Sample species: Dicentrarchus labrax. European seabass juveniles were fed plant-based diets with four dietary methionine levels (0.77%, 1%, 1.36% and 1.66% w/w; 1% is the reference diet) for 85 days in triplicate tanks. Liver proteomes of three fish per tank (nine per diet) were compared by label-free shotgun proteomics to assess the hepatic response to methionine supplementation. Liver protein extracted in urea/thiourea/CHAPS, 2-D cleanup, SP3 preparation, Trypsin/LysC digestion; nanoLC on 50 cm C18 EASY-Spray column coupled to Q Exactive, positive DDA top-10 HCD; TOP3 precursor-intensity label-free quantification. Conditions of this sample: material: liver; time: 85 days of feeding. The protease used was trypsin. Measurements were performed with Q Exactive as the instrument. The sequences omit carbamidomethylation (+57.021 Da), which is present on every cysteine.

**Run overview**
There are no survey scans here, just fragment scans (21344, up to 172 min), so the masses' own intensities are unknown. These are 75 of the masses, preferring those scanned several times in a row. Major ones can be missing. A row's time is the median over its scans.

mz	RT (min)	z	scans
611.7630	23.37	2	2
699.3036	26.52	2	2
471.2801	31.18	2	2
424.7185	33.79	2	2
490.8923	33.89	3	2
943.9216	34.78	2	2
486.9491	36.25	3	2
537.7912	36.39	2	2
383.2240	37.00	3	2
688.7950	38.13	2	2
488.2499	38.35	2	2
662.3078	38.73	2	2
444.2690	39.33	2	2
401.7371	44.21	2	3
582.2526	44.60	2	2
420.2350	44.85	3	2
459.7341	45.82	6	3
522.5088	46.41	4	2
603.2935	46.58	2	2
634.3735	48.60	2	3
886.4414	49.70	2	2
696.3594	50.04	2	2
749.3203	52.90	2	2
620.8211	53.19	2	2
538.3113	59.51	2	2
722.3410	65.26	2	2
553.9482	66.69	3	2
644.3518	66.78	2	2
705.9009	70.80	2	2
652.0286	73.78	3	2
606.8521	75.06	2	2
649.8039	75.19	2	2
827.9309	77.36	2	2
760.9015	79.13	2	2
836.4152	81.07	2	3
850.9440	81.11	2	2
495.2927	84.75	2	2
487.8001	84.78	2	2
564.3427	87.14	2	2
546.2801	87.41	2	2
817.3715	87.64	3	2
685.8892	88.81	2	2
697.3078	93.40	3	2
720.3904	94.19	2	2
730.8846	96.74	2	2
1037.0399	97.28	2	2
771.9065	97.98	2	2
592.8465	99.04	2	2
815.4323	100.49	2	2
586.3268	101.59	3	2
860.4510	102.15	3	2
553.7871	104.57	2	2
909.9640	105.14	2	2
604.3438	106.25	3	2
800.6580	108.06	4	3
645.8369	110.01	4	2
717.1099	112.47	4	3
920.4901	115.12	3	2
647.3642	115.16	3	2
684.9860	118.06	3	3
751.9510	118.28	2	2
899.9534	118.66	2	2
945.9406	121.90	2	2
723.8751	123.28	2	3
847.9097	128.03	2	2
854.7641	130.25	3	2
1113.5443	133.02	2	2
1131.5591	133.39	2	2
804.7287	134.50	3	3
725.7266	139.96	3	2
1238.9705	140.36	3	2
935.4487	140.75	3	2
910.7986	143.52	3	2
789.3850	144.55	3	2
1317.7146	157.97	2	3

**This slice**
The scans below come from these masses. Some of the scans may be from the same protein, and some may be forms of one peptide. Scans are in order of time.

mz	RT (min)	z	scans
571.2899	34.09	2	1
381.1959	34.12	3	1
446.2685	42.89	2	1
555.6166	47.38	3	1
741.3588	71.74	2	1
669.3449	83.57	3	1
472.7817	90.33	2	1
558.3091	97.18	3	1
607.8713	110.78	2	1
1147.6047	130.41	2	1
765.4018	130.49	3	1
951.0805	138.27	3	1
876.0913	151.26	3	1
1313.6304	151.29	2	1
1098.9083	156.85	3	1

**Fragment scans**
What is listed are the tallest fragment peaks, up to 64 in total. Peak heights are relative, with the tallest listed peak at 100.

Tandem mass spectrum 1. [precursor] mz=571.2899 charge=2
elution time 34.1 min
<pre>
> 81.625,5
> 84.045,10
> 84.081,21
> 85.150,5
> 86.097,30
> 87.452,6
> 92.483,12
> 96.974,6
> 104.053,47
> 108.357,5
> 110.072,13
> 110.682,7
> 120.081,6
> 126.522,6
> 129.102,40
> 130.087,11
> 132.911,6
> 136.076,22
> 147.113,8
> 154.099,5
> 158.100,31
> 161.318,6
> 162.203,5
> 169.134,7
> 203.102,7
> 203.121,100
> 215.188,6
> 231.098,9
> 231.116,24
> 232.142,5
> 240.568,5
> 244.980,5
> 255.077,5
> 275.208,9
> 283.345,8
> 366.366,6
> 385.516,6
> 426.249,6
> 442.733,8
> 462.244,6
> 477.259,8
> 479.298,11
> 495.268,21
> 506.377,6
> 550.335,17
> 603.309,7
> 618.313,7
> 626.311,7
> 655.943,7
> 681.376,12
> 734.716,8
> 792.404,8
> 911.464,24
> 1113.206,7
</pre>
Possible identities:
1. MVTEMAGFKK (near certain, 99%)
Source protein: Adenylosuccinate lyase (adsl, A0A8P4KE20)
Fragment assignments: 203.12 [a2] | 104.05 [Imm-M] | 129.10 [y1-H2O] | 231.12 [b2] | 911.46 [y8] | 84.08 [Imm-K-NH3] | 550.34 [y5] | 681.38 [y6] | 130.09 [y1-NH3] | 479.30 [y4] | 84.05 [Imm-E-H2O] | 231.10 [int TE] | 275.21 [y2] | 147.11 [y1] | 792.40 [y7-H2O] | 203.10 [int TE-CO] | 120.08 [Imm-F]

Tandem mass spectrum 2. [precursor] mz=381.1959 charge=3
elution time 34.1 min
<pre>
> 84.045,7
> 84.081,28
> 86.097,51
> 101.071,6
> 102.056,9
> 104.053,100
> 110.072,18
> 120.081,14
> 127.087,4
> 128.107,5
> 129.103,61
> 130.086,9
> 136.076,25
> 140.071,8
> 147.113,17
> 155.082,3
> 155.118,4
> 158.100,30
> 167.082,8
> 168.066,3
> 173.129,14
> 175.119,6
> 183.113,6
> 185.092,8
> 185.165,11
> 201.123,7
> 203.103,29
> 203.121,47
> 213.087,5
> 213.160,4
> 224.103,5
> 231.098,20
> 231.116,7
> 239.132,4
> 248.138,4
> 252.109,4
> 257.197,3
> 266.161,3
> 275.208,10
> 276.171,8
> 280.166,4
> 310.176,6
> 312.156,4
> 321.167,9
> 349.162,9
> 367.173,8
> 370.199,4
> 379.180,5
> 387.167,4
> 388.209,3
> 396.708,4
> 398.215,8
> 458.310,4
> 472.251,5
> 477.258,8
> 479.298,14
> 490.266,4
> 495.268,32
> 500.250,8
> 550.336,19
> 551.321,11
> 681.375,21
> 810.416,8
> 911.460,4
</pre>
Same neutral mass as scan 1, at another charge and at about the same time. Recurring here: that scan's b2, y1, y2, y4, y5, y6 and y8.
Possible identities:
1. MVTEMAGFKK (near certain, 99%)
Source protein: Adenylosuccinate lyase (adsl, A0A8P4KE20)
Fragment assignments: 104.05 [Imm-M] | 129.10 [y1-H2O] | 203.12 [a2] | 84.08 [Imm-K-NH3] | 681.38 [y6] | 550.34 [y5] | 147.11 [y1] | 479.30 [y4] | 120.08 [Imm-F] | 275.21 [y2] | 130.09 [y1-NH3] | 102.06 [Imm-E] | 810.42 [y7] | 231.12 [b2] | 84.05 [Imm-E-H2O] | 911.46 [y8] | 396.71 [y7-H2O++] | 257.20 [y2-H2O]

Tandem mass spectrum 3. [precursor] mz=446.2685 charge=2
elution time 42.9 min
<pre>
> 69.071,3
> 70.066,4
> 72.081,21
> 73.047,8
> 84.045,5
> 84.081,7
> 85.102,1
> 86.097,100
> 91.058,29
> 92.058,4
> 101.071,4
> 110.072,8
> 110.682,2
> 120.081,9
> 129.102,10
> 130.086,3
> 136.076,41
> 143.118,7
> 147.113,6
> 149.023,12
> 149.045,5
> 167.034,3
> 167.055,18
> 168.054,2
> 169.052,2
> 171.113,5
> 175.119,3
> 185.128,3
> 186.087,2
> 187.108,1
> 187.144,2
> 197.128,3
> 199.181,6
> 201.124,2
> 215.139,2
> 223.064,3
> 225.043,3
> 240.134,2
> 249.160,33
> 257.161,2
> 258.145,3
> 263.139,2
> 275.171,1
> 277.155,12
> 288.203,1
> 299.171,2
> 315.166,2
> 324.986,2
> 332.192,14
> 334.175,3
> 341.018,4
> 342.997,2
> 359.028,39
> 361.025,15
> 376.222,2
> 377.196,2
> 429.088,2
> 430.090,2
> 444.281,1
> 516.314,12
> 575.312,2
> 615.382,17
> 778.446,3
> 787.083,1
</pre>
Possible identities:
1. LYVLQAGK (very likely, 90%)
Source protein: Iodothyronine deiodinase (dio1, A0A8C4EPS8)
Fragment assignments: 86.10 [Imm-L/I] | 136.08 [Imm-Y] | 249.16 [a2] | 72.08 [Imm-V] | 615.38 [y6] | 277.16 [b2] | 516.31 [y5] | 129.10 [y1-H2O] | 84.08 [Imm-K-NH3] | 147.11 [y1] | 84.05 [Imm-Q-NH3] | 101.07 [Imm-Q] | 778.45 [y7] | 258.15 [y3-NH3] | 130.09 [y1-NH3] | 263.14 [int YV] | 376.22 [b3] | 257.16 [y3-H2O] | 275.17 [y3] | 187.11 [y2-NH3]

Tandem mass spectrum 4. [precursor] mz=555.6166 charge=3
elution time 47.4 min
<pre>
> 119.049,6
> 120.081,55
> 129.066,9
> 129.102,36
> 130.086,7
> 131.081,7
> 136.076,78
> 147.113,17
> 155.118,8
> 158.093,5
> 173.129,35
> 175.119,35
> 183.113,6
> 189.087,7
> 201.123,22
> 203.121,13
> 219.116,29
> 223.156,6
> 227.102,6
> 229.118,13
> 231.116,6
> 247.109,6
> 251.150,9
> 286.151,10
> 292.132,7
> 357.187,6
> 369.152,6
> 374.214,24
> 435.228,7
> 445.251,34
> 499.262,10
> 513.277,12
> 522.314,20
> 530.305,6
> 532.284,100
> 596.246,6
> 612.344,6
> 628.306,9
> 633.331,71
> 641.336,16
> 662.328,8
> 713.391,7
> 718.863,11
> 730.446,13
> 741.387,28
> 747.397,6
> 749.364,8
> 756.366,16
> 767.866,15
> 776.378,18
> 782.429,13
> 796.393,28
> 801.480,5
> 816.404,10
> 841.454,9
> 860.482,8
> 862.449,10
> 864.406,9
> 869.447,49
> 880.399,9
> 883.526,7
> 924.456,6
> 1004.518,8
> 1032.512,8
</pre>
Possible identities:
1. IDNRLEQYTSAAQR (near certain, 99%)
Source protein: Non-muscle caldesmon (cald1a, A0A8C4HGR1)
Fragment assignments: 532.28 [y5] | 136.08 [Imm-Y] | 633.33 [y6] | 869.45 [b7] | 175.12 [y1] | 445.25 [y4] | 796.39 [y7] | 741.39 [b6] | 374.21 [y3] | 201.12 [a2] | 776.38 [y13++] | 767.87 [y13-NH3++] | 229.12 [b2] | 513.28 [int NRLE] | 718.86 [y12++] | 499.26 [b4] | 286.15 [y2-NH3] | 841.45 [a7] | 1004.52 [a8] | 1032.51 [b8] | 189.09 [int TS] | 713.39 [a6] | 435.23 [b7++] | 292.13 [int QY] | 924.46 [y8] | 357.19 [y3-NH3] | 612.34 [b5] | 158.09 [y1-NH3]

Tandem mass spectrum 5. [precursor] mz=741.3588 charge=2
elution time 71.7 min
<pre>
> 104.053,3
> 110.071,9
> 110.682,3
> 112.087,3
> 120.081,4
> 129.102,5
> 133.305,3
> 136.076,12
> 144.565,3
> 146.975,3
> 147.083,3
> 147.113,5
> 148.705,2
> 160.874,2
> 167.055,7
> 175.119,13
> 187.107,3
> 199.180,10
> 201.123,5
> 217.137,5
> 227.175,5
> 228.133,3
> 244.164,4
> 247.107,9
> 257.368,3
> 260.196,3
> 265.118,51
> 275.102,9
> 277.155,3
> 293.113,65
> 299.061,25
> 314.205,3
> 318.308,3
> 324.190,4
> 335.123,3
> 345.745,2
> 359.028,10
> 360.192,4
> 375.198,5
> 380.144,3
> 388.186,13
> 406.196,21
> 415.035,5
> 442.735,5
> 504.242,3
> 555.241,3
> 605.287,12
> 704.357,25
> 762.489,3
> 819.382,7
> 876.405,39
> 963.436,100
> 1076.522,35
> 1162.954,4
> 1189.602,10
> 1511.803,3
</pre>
Possible identities:
1. EYLISGDVTEAER (near certain, 99%)
Source protein: Programmed cell death protein 4 (pdcd4a, A0A8C4ED26)
Fragment assignments: 963.44 [y9] | 293.11 [b2] | 265.12 [a2] | 876.41 [y8] | 1076.52 [y10] | 704.36 [y6] | 406.20 [b3] | 175.12 [y1] | 388.19 [b3-H2O] | 136.08 [Imm-Y] | 605.29 [y5] | 1189.60 [y11] | 199.18 [int LI-CO] | 275.10 [b2-H2O] | 819.38 [y7] | 201.12 [int IS] | 375.20 [y3] | 227.18 [int LI] | 314.21 [int LIS] | 277.16 [int YL] | 112.09 [Imm-R-NH3] | 504.24 [y4]

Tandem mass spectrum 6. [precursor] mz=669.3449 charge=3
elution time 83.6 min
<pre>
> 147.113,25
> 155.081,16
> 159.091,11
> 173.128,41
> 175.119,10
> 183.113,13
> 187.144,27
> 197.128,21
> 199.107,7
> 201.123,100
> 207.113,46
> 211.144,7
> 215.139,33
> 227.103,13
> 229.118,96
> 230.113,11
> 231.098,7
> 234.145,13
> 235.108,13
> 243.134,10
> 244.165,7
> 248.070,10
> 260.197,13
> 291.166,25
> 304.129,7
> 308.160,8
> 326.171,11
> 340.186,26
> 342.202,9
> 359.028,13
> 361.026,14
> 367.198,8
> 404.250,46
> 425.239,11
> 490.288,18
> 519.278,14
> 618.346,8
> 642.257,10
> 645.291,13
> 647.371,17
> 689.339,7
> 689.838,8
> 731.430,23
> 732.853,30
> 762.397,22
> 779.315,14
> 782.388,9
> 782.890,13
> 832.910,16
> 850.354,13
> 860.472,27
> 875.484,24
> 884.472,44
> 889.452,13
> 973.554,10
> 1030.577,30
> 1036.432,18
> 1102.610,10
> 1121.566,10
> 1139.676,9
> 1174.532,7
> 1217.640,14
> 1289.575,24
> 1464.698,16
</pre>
Possible identities:
1. VELTVSCDNLLDKDIGSK (near certain, 99%)
Source protein: Copine-3 (A0A8C4H1V0)
Fragment assignments: 201.12 [a2] | 229.12 [b2] | 404.25 [y4] | 215.14 [int LT] | 732.85 [y13++] | 187.14 [int LT-CO] | 291.17 [y3] | 147.11 [y1] | 875.48 [y8] | 762.40 [y7] | 197.13 [int LT-H2O] | 647.37 [y6] | 1464.70 [y13] | 832.91 [y15++] | 1217.64 [y11] | 519.28 [y5] | 889.45 [y16++] | 782.89 [y14++ isotope] | 234.15 [y2] | 425.24 [b4-H2O] | 243.13 [int EL] | 248.07 [int SC] | 1102.61 [y10] | 342.20 [b3] | 782.39 [y14++] | 689.84 [y12++ isotope] | 689.34 [y12++]
Probable co-eluting peptide: AYFSSYPGVWAHGDYCK/3 at m/z 669.96, with 235.11 [b2] | 642.26 [y5] | 779.32 [y6] | 850.35 [y7] | 1036.43 [y8] | 1289.58 [y11]

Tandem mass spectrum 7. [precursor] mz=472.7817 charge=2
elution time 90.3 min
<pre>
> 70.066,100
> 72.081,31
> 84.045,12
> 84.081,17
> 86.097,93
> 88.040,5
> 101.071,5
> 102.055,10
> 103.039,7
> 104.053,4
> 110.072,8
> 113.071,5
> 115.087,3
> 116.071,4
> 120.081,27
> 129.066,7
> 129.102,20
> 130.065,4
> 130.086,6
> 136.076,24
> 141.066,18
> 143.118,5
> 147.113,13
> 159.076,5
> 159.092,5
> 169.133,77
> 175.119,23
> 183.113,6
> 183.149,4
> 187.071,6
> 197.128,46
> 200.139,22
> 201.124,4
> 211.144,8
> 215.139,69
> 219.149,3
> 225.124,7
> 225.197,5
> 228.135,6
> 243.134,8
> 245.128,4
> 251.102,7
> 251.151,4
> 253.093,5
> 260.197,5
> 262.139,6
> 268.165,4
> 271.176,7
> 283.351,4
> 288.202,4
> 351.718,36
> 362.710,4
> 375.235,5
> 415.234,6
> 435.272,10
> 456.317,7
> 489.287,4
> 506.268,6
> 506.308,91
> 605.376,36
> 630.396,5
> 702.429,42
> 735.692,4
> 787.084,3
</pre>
Possible identities:
1. ELPVAFIR (near certain, 99%)
Source protein: '1,25-dihydroxyvitamin D(3) 24-hydroxylase, mitochondrial' (CYP24A1, E6ZF18)
Fragment assignments: 70.07 [Imm-P] | 86.10 [Imm-L/I] | 506.31 [y4] | 169.13 [int PV-CO] | 215.14 [a2] | 197.13 [int PV] | 702.43 [y6] | 351.72 [y6++] | 605.38 [y5] | 72.08 [Imm-V] | 120.08 [Imm-F] | 175.12 [y1] | 84.05 [Imm-E-H2O] | 102.06 [a1] | 435.27 [y3] | 243.13 [b2] | 211.14 [int LP] | 271.18 [y2-NH3] | 225.12 [b2-H2O] | 415.23 [int PVAF] | 288.20 [y2] | 183.15 [int LP-CO] | 268.17 [int PVA]

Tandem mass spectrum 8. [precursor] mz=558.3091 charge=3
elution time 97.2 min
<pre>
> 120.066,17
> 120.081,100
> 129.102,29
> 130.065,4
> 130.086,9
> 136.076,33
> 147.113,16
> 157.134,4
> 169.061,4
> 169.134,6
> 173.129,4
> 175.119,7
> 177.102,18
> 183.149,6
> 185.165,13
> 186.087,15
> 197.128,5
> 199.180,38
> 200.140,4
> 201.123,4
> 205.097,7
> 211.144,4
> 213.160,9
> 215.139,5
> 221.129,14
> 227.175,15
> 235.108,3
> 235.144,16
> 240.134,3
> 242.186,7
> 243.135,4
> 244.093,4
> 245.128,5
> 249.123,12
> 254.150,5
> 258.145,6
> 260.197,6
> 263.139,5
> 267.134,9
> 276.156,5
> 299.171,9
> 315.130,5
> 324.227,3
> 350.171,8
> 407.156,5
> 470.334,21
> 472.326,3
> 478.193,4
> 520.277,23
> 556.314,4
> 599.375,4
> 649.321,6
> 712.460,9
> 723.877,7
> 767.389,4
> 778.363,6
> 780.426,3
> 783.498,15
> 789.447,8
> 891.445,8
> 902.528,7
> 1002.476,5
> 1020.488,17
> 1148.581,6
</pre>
Possible identities:
1. LLANLKEIEEPFEK (near certain, 99%)
Source protein: Adenylosuccinate lyase (adsl, A0A8P4KE20)
Fragment assignments: 120.08 [Imm-F] | 199.18 [a2] | 129.10 [y1-H2O] | 520.28 [y4] | 1020.49 [y8] | 147.11 [y1] | 186.09 [int AN] | 227.18 [b2] | 130.09 [y1-NH3] | 299.17 [int LAN] | 891.45 [y7] | 723.88 [y12++] | 242.19 [int LK] | 258.15 [y2-H2O] | 1148.58 [y9] | 778.36 [y6] | 649.32 [y5] | 1002.48 [y8-H2O] | 215.14 [int EI-CO] | 276.16 [y2] | 245.13 [int PF] | 243.14 [int EI] | 780.43 [y13++]

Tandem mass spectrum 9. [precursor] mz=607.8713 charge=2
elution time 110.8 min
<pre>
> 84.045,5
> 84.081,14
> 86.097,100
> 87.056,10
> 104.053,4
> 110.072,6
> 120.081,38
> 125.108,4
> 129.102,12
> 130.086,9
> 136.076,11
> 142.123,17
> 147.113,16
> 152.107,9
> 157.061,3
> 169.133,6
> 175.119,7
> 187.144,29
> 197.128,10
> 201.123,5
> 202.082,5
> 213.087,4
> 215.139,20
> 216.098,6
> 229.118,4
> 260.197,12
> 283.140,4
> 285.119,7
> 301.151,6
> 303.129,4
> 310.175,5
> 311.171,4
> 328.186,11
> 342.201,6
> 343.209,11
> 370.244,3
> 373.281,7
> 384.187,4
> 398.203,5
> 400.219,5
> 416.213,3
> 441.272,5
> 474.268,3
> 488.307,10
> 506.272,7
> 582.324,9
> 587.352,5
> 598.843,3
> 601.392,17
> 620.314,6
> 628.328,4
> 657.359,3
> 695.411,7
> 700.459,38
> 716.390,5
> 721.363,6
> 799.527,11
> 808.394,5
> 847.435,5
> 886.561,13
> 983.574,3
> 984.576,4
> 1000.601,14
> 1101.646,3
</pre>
Possible identities:
1. LTNSVVLDILK (near certain, 99%)
Source protein: O-phosphoseryl-tRNA(Sec) selenium transferase (A0A8C4I2X3)
Fragment assignments: 86.10 [Imm-L/I] | 700.46 [y6] | 187.14 [a2] | 215.14 [b2] | 601.39 [y5] | 147.11 [y1] | 1000.60 [y9] | 84.08 [Imm-K-NH3] | 886.56 [y8] | 129.10 [y1-H2O] | 260.20 [y2] | 799.53 [y7] | 328.19 [int VLD] | 87.06 [Imm-N] | 488.31 [y4] | 197.13 [b2-H2O] | 130.09 [y1-NH3] | 373.28 [y3] | 285.12 [int TNS-H2O] | 301.15 [int NSV] | 216.10 [int TN] | 342.20 [int LDI] | 398.20 [b4-H2O] | 441.27 [int VLDI] | 400.22 [int NSVV] | 202.08 [int NS] | 201.12 [int LD-CO] | 283.14 [int NSV-H2O] | 303.13 [int TNS] | 229.12 [int LD] | 311.17 [b3-H2O] | 984.58 [y9-NH3 isotope] | 983.57 [y9-NH3] | 416.21 [b4] | 1101.65 [y10]

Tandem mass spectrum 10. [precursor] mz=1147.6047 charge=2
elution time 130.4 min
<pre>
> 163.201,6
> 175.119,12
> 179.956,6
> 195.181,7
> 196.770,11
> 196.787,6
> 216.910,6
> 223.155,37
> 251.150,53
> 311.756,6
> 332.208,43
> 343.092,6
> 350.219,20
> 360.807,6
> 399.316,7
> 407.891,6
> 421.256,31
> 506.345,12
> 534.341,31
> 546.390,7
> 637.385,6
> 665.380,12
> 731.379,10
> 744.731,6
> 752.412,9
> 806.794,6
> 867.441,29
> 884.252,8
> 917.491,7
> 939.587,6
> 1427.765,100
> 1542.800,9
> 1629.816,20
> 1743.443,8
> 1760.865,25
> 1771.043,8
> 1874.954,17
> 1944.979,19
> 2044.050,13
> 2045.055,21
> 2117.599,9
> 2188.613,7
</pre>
Possible identities:
1. HLVALMSDPLQTASVQWLER (near certain, 99%)
Source protein: Adenylosuccinate lyase (adsl, A0A8P4KE20)
Fragment assignments: 1427.77 [y12] | 251.15 [b2] | 332.21 [b3-H2O] | 223.16 [a2] | 421.26 [b4] | 534.34 [b5] | 867.44 [b8] | 1760.87 [y15] | 2045.06 [y18 isotope] | 1629.82 [y14] | 350.22 [b3] | 1944.98 [y17] | 2044.05 [y18] | 506.35 [a5] | 665.38 [b6] | 175.12 [y1] | 731.38 [y5] | 752.41 [b7] | 1542.80 [y13] | 917.49 [y7] | 637.39 [a6]

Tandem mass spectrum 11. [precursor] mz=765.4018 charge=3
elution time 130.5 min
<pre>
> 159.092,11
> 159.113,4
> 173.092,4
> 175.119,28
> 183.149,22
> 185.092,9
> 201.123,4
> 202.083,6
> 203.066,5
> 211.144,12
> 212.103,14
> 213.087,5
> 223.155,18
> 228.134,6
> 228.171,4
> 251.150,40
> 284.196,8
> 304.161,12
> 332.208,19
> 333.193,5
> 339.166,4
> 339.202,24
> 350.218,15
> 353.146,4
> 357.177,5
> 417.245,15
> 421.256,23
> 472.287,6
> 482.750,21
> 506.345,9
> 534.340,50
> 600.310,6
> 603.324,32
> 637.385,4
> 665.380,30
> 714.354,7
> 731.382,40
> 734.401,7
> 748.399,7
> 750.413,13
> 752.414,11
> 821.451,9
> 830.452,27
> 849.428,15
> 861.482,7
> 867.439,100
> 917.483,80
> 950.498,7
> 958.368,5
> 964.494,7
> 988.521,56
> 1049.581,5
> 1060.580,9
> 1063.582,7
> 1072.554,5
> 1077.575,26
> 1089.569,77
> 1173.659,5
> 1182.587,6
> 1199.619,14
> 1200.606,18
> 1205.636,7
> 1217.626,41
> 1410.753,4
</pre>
Same neutral mass as scan 10, in a different charge state and at about the same time. Shared peaks include scan 10's b4, b5, b6, b7, b8, y1, y5 and y7.
Possible identities:
1. HLVALMSDPLQTASVQWLER (near certain, 99%)
Source protein: Adenylosuccinate lyase (adsl, A0A8P4KE20)
Fragment assignments: 867.44 [b8] | 917.48 [y7] | 1089.57 [y9] | 988.52 [y8] | 534.34 [b5] | 1217.63 [y10] | 251.15 [b2] | 731.38 [y5] | 603.32 [y4] | 665.38 [b6] | 175.12 [y1] | 830.45 [y6] | 1077.58 [b10] | 339.20 [int PLQ] | 421.26 [b4] | 183.15 [int PL-CO] | 482.75 [b9++] | 332.21 [b3-H2O] | 223.16 [a2] | 1200.61 [y10-NH3] | 849.43 [b8-H2O] | 350.22 [b3] | 417.25 [y3] | 1199.62 [y10-H2O] | 304.16 [y2] | 211.14 [int PL] | 752.41 [b7] | 159.09 [Imm-W] | 185.09 [int DP-CO] | 506.35 [a5] | 284.20 [int LVA] | 1205.64 [b11] | 964.49 [b9] | 714.35 [y5-NH3] | 734.40 [b7-H2O] | 600.31 [y10-H2O++] | 228.13 [int VQ] | 213.09 [int DP] | 1049.58 [a10] | 333.19 [b6++] | 203.07 [int SD] | 173.09 [int TA] | 637.39 [a6]

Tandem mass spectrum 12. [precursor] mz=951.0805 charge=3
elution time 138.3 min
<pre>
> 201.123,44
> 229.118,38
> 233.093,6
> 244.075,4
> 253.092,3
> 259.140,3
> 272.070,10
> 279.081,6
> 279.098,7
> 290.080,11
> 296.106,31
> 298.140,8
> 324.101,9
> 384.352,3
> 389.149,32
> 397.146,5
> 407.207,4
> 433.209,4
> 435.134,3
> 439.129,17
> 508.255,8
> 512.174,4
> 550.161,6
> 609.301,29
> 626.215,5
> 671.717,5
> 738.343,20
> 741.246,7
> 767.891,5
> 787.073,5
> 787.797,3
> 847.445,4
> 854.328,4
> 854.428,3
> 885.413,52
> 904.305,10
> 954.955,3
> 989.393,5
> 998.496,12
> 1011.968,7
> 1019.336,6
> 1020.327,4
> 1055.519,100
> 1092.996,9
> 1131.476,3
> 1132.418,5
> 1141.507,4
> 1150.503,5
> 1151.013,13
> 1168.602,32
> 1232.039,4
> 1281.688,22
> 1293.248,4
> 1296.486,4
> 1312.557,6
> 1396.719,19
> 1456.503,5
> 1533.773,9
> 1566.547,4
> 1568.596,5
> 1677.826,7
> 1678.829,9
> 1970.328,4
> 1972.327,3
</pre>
Possible identities:
1. VECYDYDNDGSHDLIGIFETTMTR (near certain, 99%)
Source protein: Copine-3 (A0A8C4H1V0)
Fragment assignments: 1055.52 [y9] | 885.41 [y7] | 201.12 [a2] | 229.12 [b2] | 389.15 [b3] | 1168.60 [y10] | 296.11 [int CY-CO] | 609.30 [y5] | 1281.69 [y11] | 738.34 [y6] | 1396.72 [y12] | 439.13 [int CYD] | 1151.01 [y20++ isotope] | 998.50 [y8] | 290.08 [int EC] | 272.07 [int EC-H2O] | 324.10 [int CY] | 1533.77 [y13] | 1093.00 [y19++] | 1678.83 [y15 isotope] | 508.26 [y4] | 279.10 [int YD] | 1677.83 [y15] | 397.15 [int DGSH] | 1150.50 [y20++] | 407.21 [y3] | 1232.04 [y21++] | 1141.51 [y20-H2O++] | 259.14 [y2-NH3] | 253.09 [int HD]

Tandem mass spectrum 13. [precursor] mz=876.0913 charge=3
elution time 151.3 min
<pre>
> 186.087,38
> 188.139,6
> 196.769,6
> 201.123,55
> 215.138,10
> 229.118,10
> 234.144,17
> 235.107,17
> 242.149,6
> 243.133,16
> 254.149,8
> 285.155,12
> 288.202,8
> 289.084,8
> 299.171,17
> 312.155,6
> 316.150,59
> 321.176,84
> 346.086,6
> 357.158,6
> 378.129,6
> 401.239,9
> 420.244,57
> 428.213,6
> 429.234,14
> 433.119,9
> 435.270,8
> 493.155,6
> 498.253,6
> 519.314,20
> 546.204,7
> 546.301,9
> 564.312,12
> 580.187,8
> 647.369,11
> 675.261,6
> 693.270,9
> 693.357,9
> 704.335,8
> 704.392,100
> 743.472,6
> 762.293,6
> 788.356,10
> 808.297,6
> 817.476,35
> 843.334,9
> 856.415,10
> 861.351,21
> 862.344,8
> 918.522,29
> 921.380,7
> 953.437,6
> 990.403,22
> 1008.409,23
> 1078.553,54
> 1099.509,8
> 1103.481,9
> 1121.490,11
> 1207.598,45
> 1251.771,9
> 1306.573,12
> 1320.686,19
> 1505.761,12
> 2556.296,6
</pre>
Possible identities:
1. TVDLSDDDFLGQLECTLGQVVSSK (near certain, 99%)
Source protein: Copine-3 (A0A8C4H1V0)
Fragment assignments: 704.39 [y7] | 321.18 [y3] | 316.15 [b3] | 420.24 [y4] | 201.12 [b2] | 1078.55 [y10] | 1207.60 [y11] | 186.09 [int GQ] | 817.48 [y8] | 918.52 [y9] | 1008.41 [b9] | 990.40 [b9-H2O] | 861.35 [b8] | 519.31 [y5] | 1320.69 [y12] | 299.17 [int LGQ] | 234.14 [y2] | 243.13 [int LE] | 429.23 [b4] | 1505.76 [y14] | 285.16 [int GQV] | 1306.57 [b12] | 647.37 [y6] | 1121.49 [b10] | 229.12 [int DL] | 215.14 [int TL] | 433.12 [int SDDD] | 1103.48 [b10-H2O] | 843.33 [b8-H2O] | 401.24 [a4] | 1099.51 [y20++] | 498.25 [b5-H2O] | 428.21 [int GQLE] | 242.15 [int QL] | 346.09 [int DDD] | 378.13 [int DDF] | 493.16 [int DDDF]

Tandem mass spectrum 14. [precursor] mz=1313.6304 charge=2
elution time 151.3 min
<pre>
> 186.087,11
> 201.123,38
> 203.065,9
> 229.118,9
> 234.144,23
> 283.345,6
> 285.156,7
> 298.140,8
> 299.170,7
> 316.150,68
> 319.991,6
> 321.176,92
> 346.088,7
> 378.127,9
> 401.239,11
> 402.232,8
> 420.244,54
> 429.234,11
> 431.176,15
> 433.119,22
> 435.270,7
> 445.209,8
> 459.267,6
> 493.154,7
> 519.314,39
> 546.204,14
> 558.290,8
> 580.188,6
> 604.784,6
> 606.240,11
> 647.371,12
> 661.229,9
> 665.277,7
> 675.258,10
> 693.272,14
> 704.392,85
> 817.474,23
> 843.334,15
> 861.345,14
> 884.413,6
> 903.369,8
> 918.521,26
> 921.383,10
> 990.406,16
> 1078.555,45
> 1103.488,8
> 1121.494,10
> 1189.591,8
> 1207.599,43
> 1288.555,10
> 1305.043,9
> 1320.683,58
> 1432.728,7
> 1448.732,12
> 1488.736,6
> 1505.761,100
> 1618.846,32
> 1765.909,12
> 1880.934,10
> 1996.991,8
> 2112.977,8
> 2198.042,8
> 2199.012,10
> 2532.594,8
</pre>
The same neutral mass as scan 13, in a different charge state and at about the same time. Shared peaks include scan 13's y6, y7, y8, y9, y10, y11, y12 and y14.
Possible identities:
1. TVDLSDDDFLGQLECTLGQVVSSK (near certain, 99%)
Source protein: Copine-3 (A0A8C4H1V0)
Fragment assignments: 1505.76 [y14] | 321.18 [y3] | 704.39 [y7] | 316.15 [b3] | 1320.68 [y12] | 420.24 [y4] | 1078.56 [y10] | 1207.60 [y11] | 519.31 [y5] | 201.12 [b2] | 1618.85 [y15] | 918.52 [y9] | 817.47 [y8] | 234.14 [y2] | 433.12 [int SDDD] | 990.41 [b9-H2O] | 843.33 [b8-H2O] | 431.18 [int DLSD] | 861.35 [b8] | 1448.73 [y13] | 647.37 [y6] | 1765.91 [y16] | 186.09 [int GQ] | 401.24 [a4] | 429.23 [b4] | 1121.49 [b10] | 1880.93 [y17] | 1288.56 [b12-H2O] | 378.13 [int DDF] | 229.12 [int DL] | 203.07 [int SD] | 1189.59 [y11-H2O] | 402.23 [y4-H2O] | 1103.49 [b10-H2O] | 298.14 [b3-H2O] | 2198.04 [y20] | 299.17 [int LGQ] | 493.15 [int DDDF] | 285.16 [int GQV] | 346.09 [int DDD] | 1488.74 [y14-NH3]

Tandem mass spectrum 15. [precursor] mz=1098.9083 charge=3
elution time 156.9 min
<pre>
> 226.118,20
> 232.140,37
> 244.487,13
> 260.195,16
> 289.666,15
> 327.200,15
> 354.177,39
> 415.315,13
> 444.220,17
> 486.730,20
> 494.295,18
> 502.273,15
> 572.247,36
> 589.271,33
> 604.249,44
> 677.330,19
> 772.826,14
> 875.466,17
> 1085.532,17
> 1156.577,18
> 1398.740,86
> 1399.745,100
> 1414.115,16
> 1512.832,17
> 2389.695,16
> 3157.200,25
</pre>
Possible identities:
1. QFQNAPSQALAQSVLAELPQQVASFFSLFK (toss-up, 60%)
Source protein: a variant or close relative of Copine-3 (A0A8C4H1V0), if the peptide is right
Fragment assignments: 1399.75 [y12 isotope] | 1398.74 [y12] | 354.18 [int PQQ] | 572.25 [b5-NH3] | 589.27 [b5] | 1156.58 [b11] | 494.30 [y4] | 1085.53 [b10] | 875.47 [y7]

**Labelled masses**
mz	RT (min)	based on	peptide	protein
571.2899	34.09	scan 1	MVTEMAGFKK	adsl
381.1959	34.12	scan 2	MVTEMAGFKK	adsl
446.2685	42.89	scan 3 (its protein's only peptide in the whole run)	LYVLQAGK	dio1 (rests on one peptide)
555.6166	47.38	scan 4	IDNRLEQYTSAAQR	cald1a
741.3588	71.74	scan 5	EYLISGDVTEAER	pdcd4a
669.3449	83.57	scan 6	VELTVSCDNLLDKDIGSK	Copine-3 (A0A8C4H1V0)
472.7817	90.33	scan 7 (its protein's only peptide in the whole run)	ELPVAFIR	CYP24A1 (rests on one peptide)
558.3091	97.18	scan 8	LLANLKEIEEPFEK	adsl
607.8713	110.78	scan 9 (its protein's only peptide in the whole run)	LTNSVVLDILK	O-phosphoseryl-tRNA(Sec) selenium transferase (A0A8C4I2X3) (rests on one peptide)
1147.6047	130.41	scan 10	HLVALMSDPLQTASVQWLER	adsl
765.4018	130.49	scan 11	HLVALMSDPLQTASVQWLER	adsl
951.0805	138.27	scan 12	VECYDYDNDGSHDLIGIFETTMTR	Copine-3 (A0A8C4H1V0)
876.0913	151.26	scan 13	TVDLSDDDFLGQLECTLGQVVSSK	Copine-3 (A0A8C4H1V0)
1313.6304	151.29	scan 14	TVDLSDDDFLGQLECTLGQVVSSK	Copine-3 (A0A8C4H1V0)
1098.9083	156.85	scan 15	QFQNAPSQALAQSVLAELPQQVASFFSLFK (uncertain)	a variant or close relative of Copine-3 (A0A8C4H1V0), if the peptide is right

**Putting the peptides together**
- Scans 1, 2, 8, 10 and 11: 3 peptides of Adenylosuccinate lyase (adsl, A0A8P4KE20). These scans cover residues 250-259, 296-309 and 335-354 of its 509 residues.
- Scans 6, 12, 13 and 14: 3 peptides of Copine-3 (A0A8C4H1V0). These scans cover residues 34-51, 111-134 and 236-259 of its 566 residues. Scan 15 may belong here too.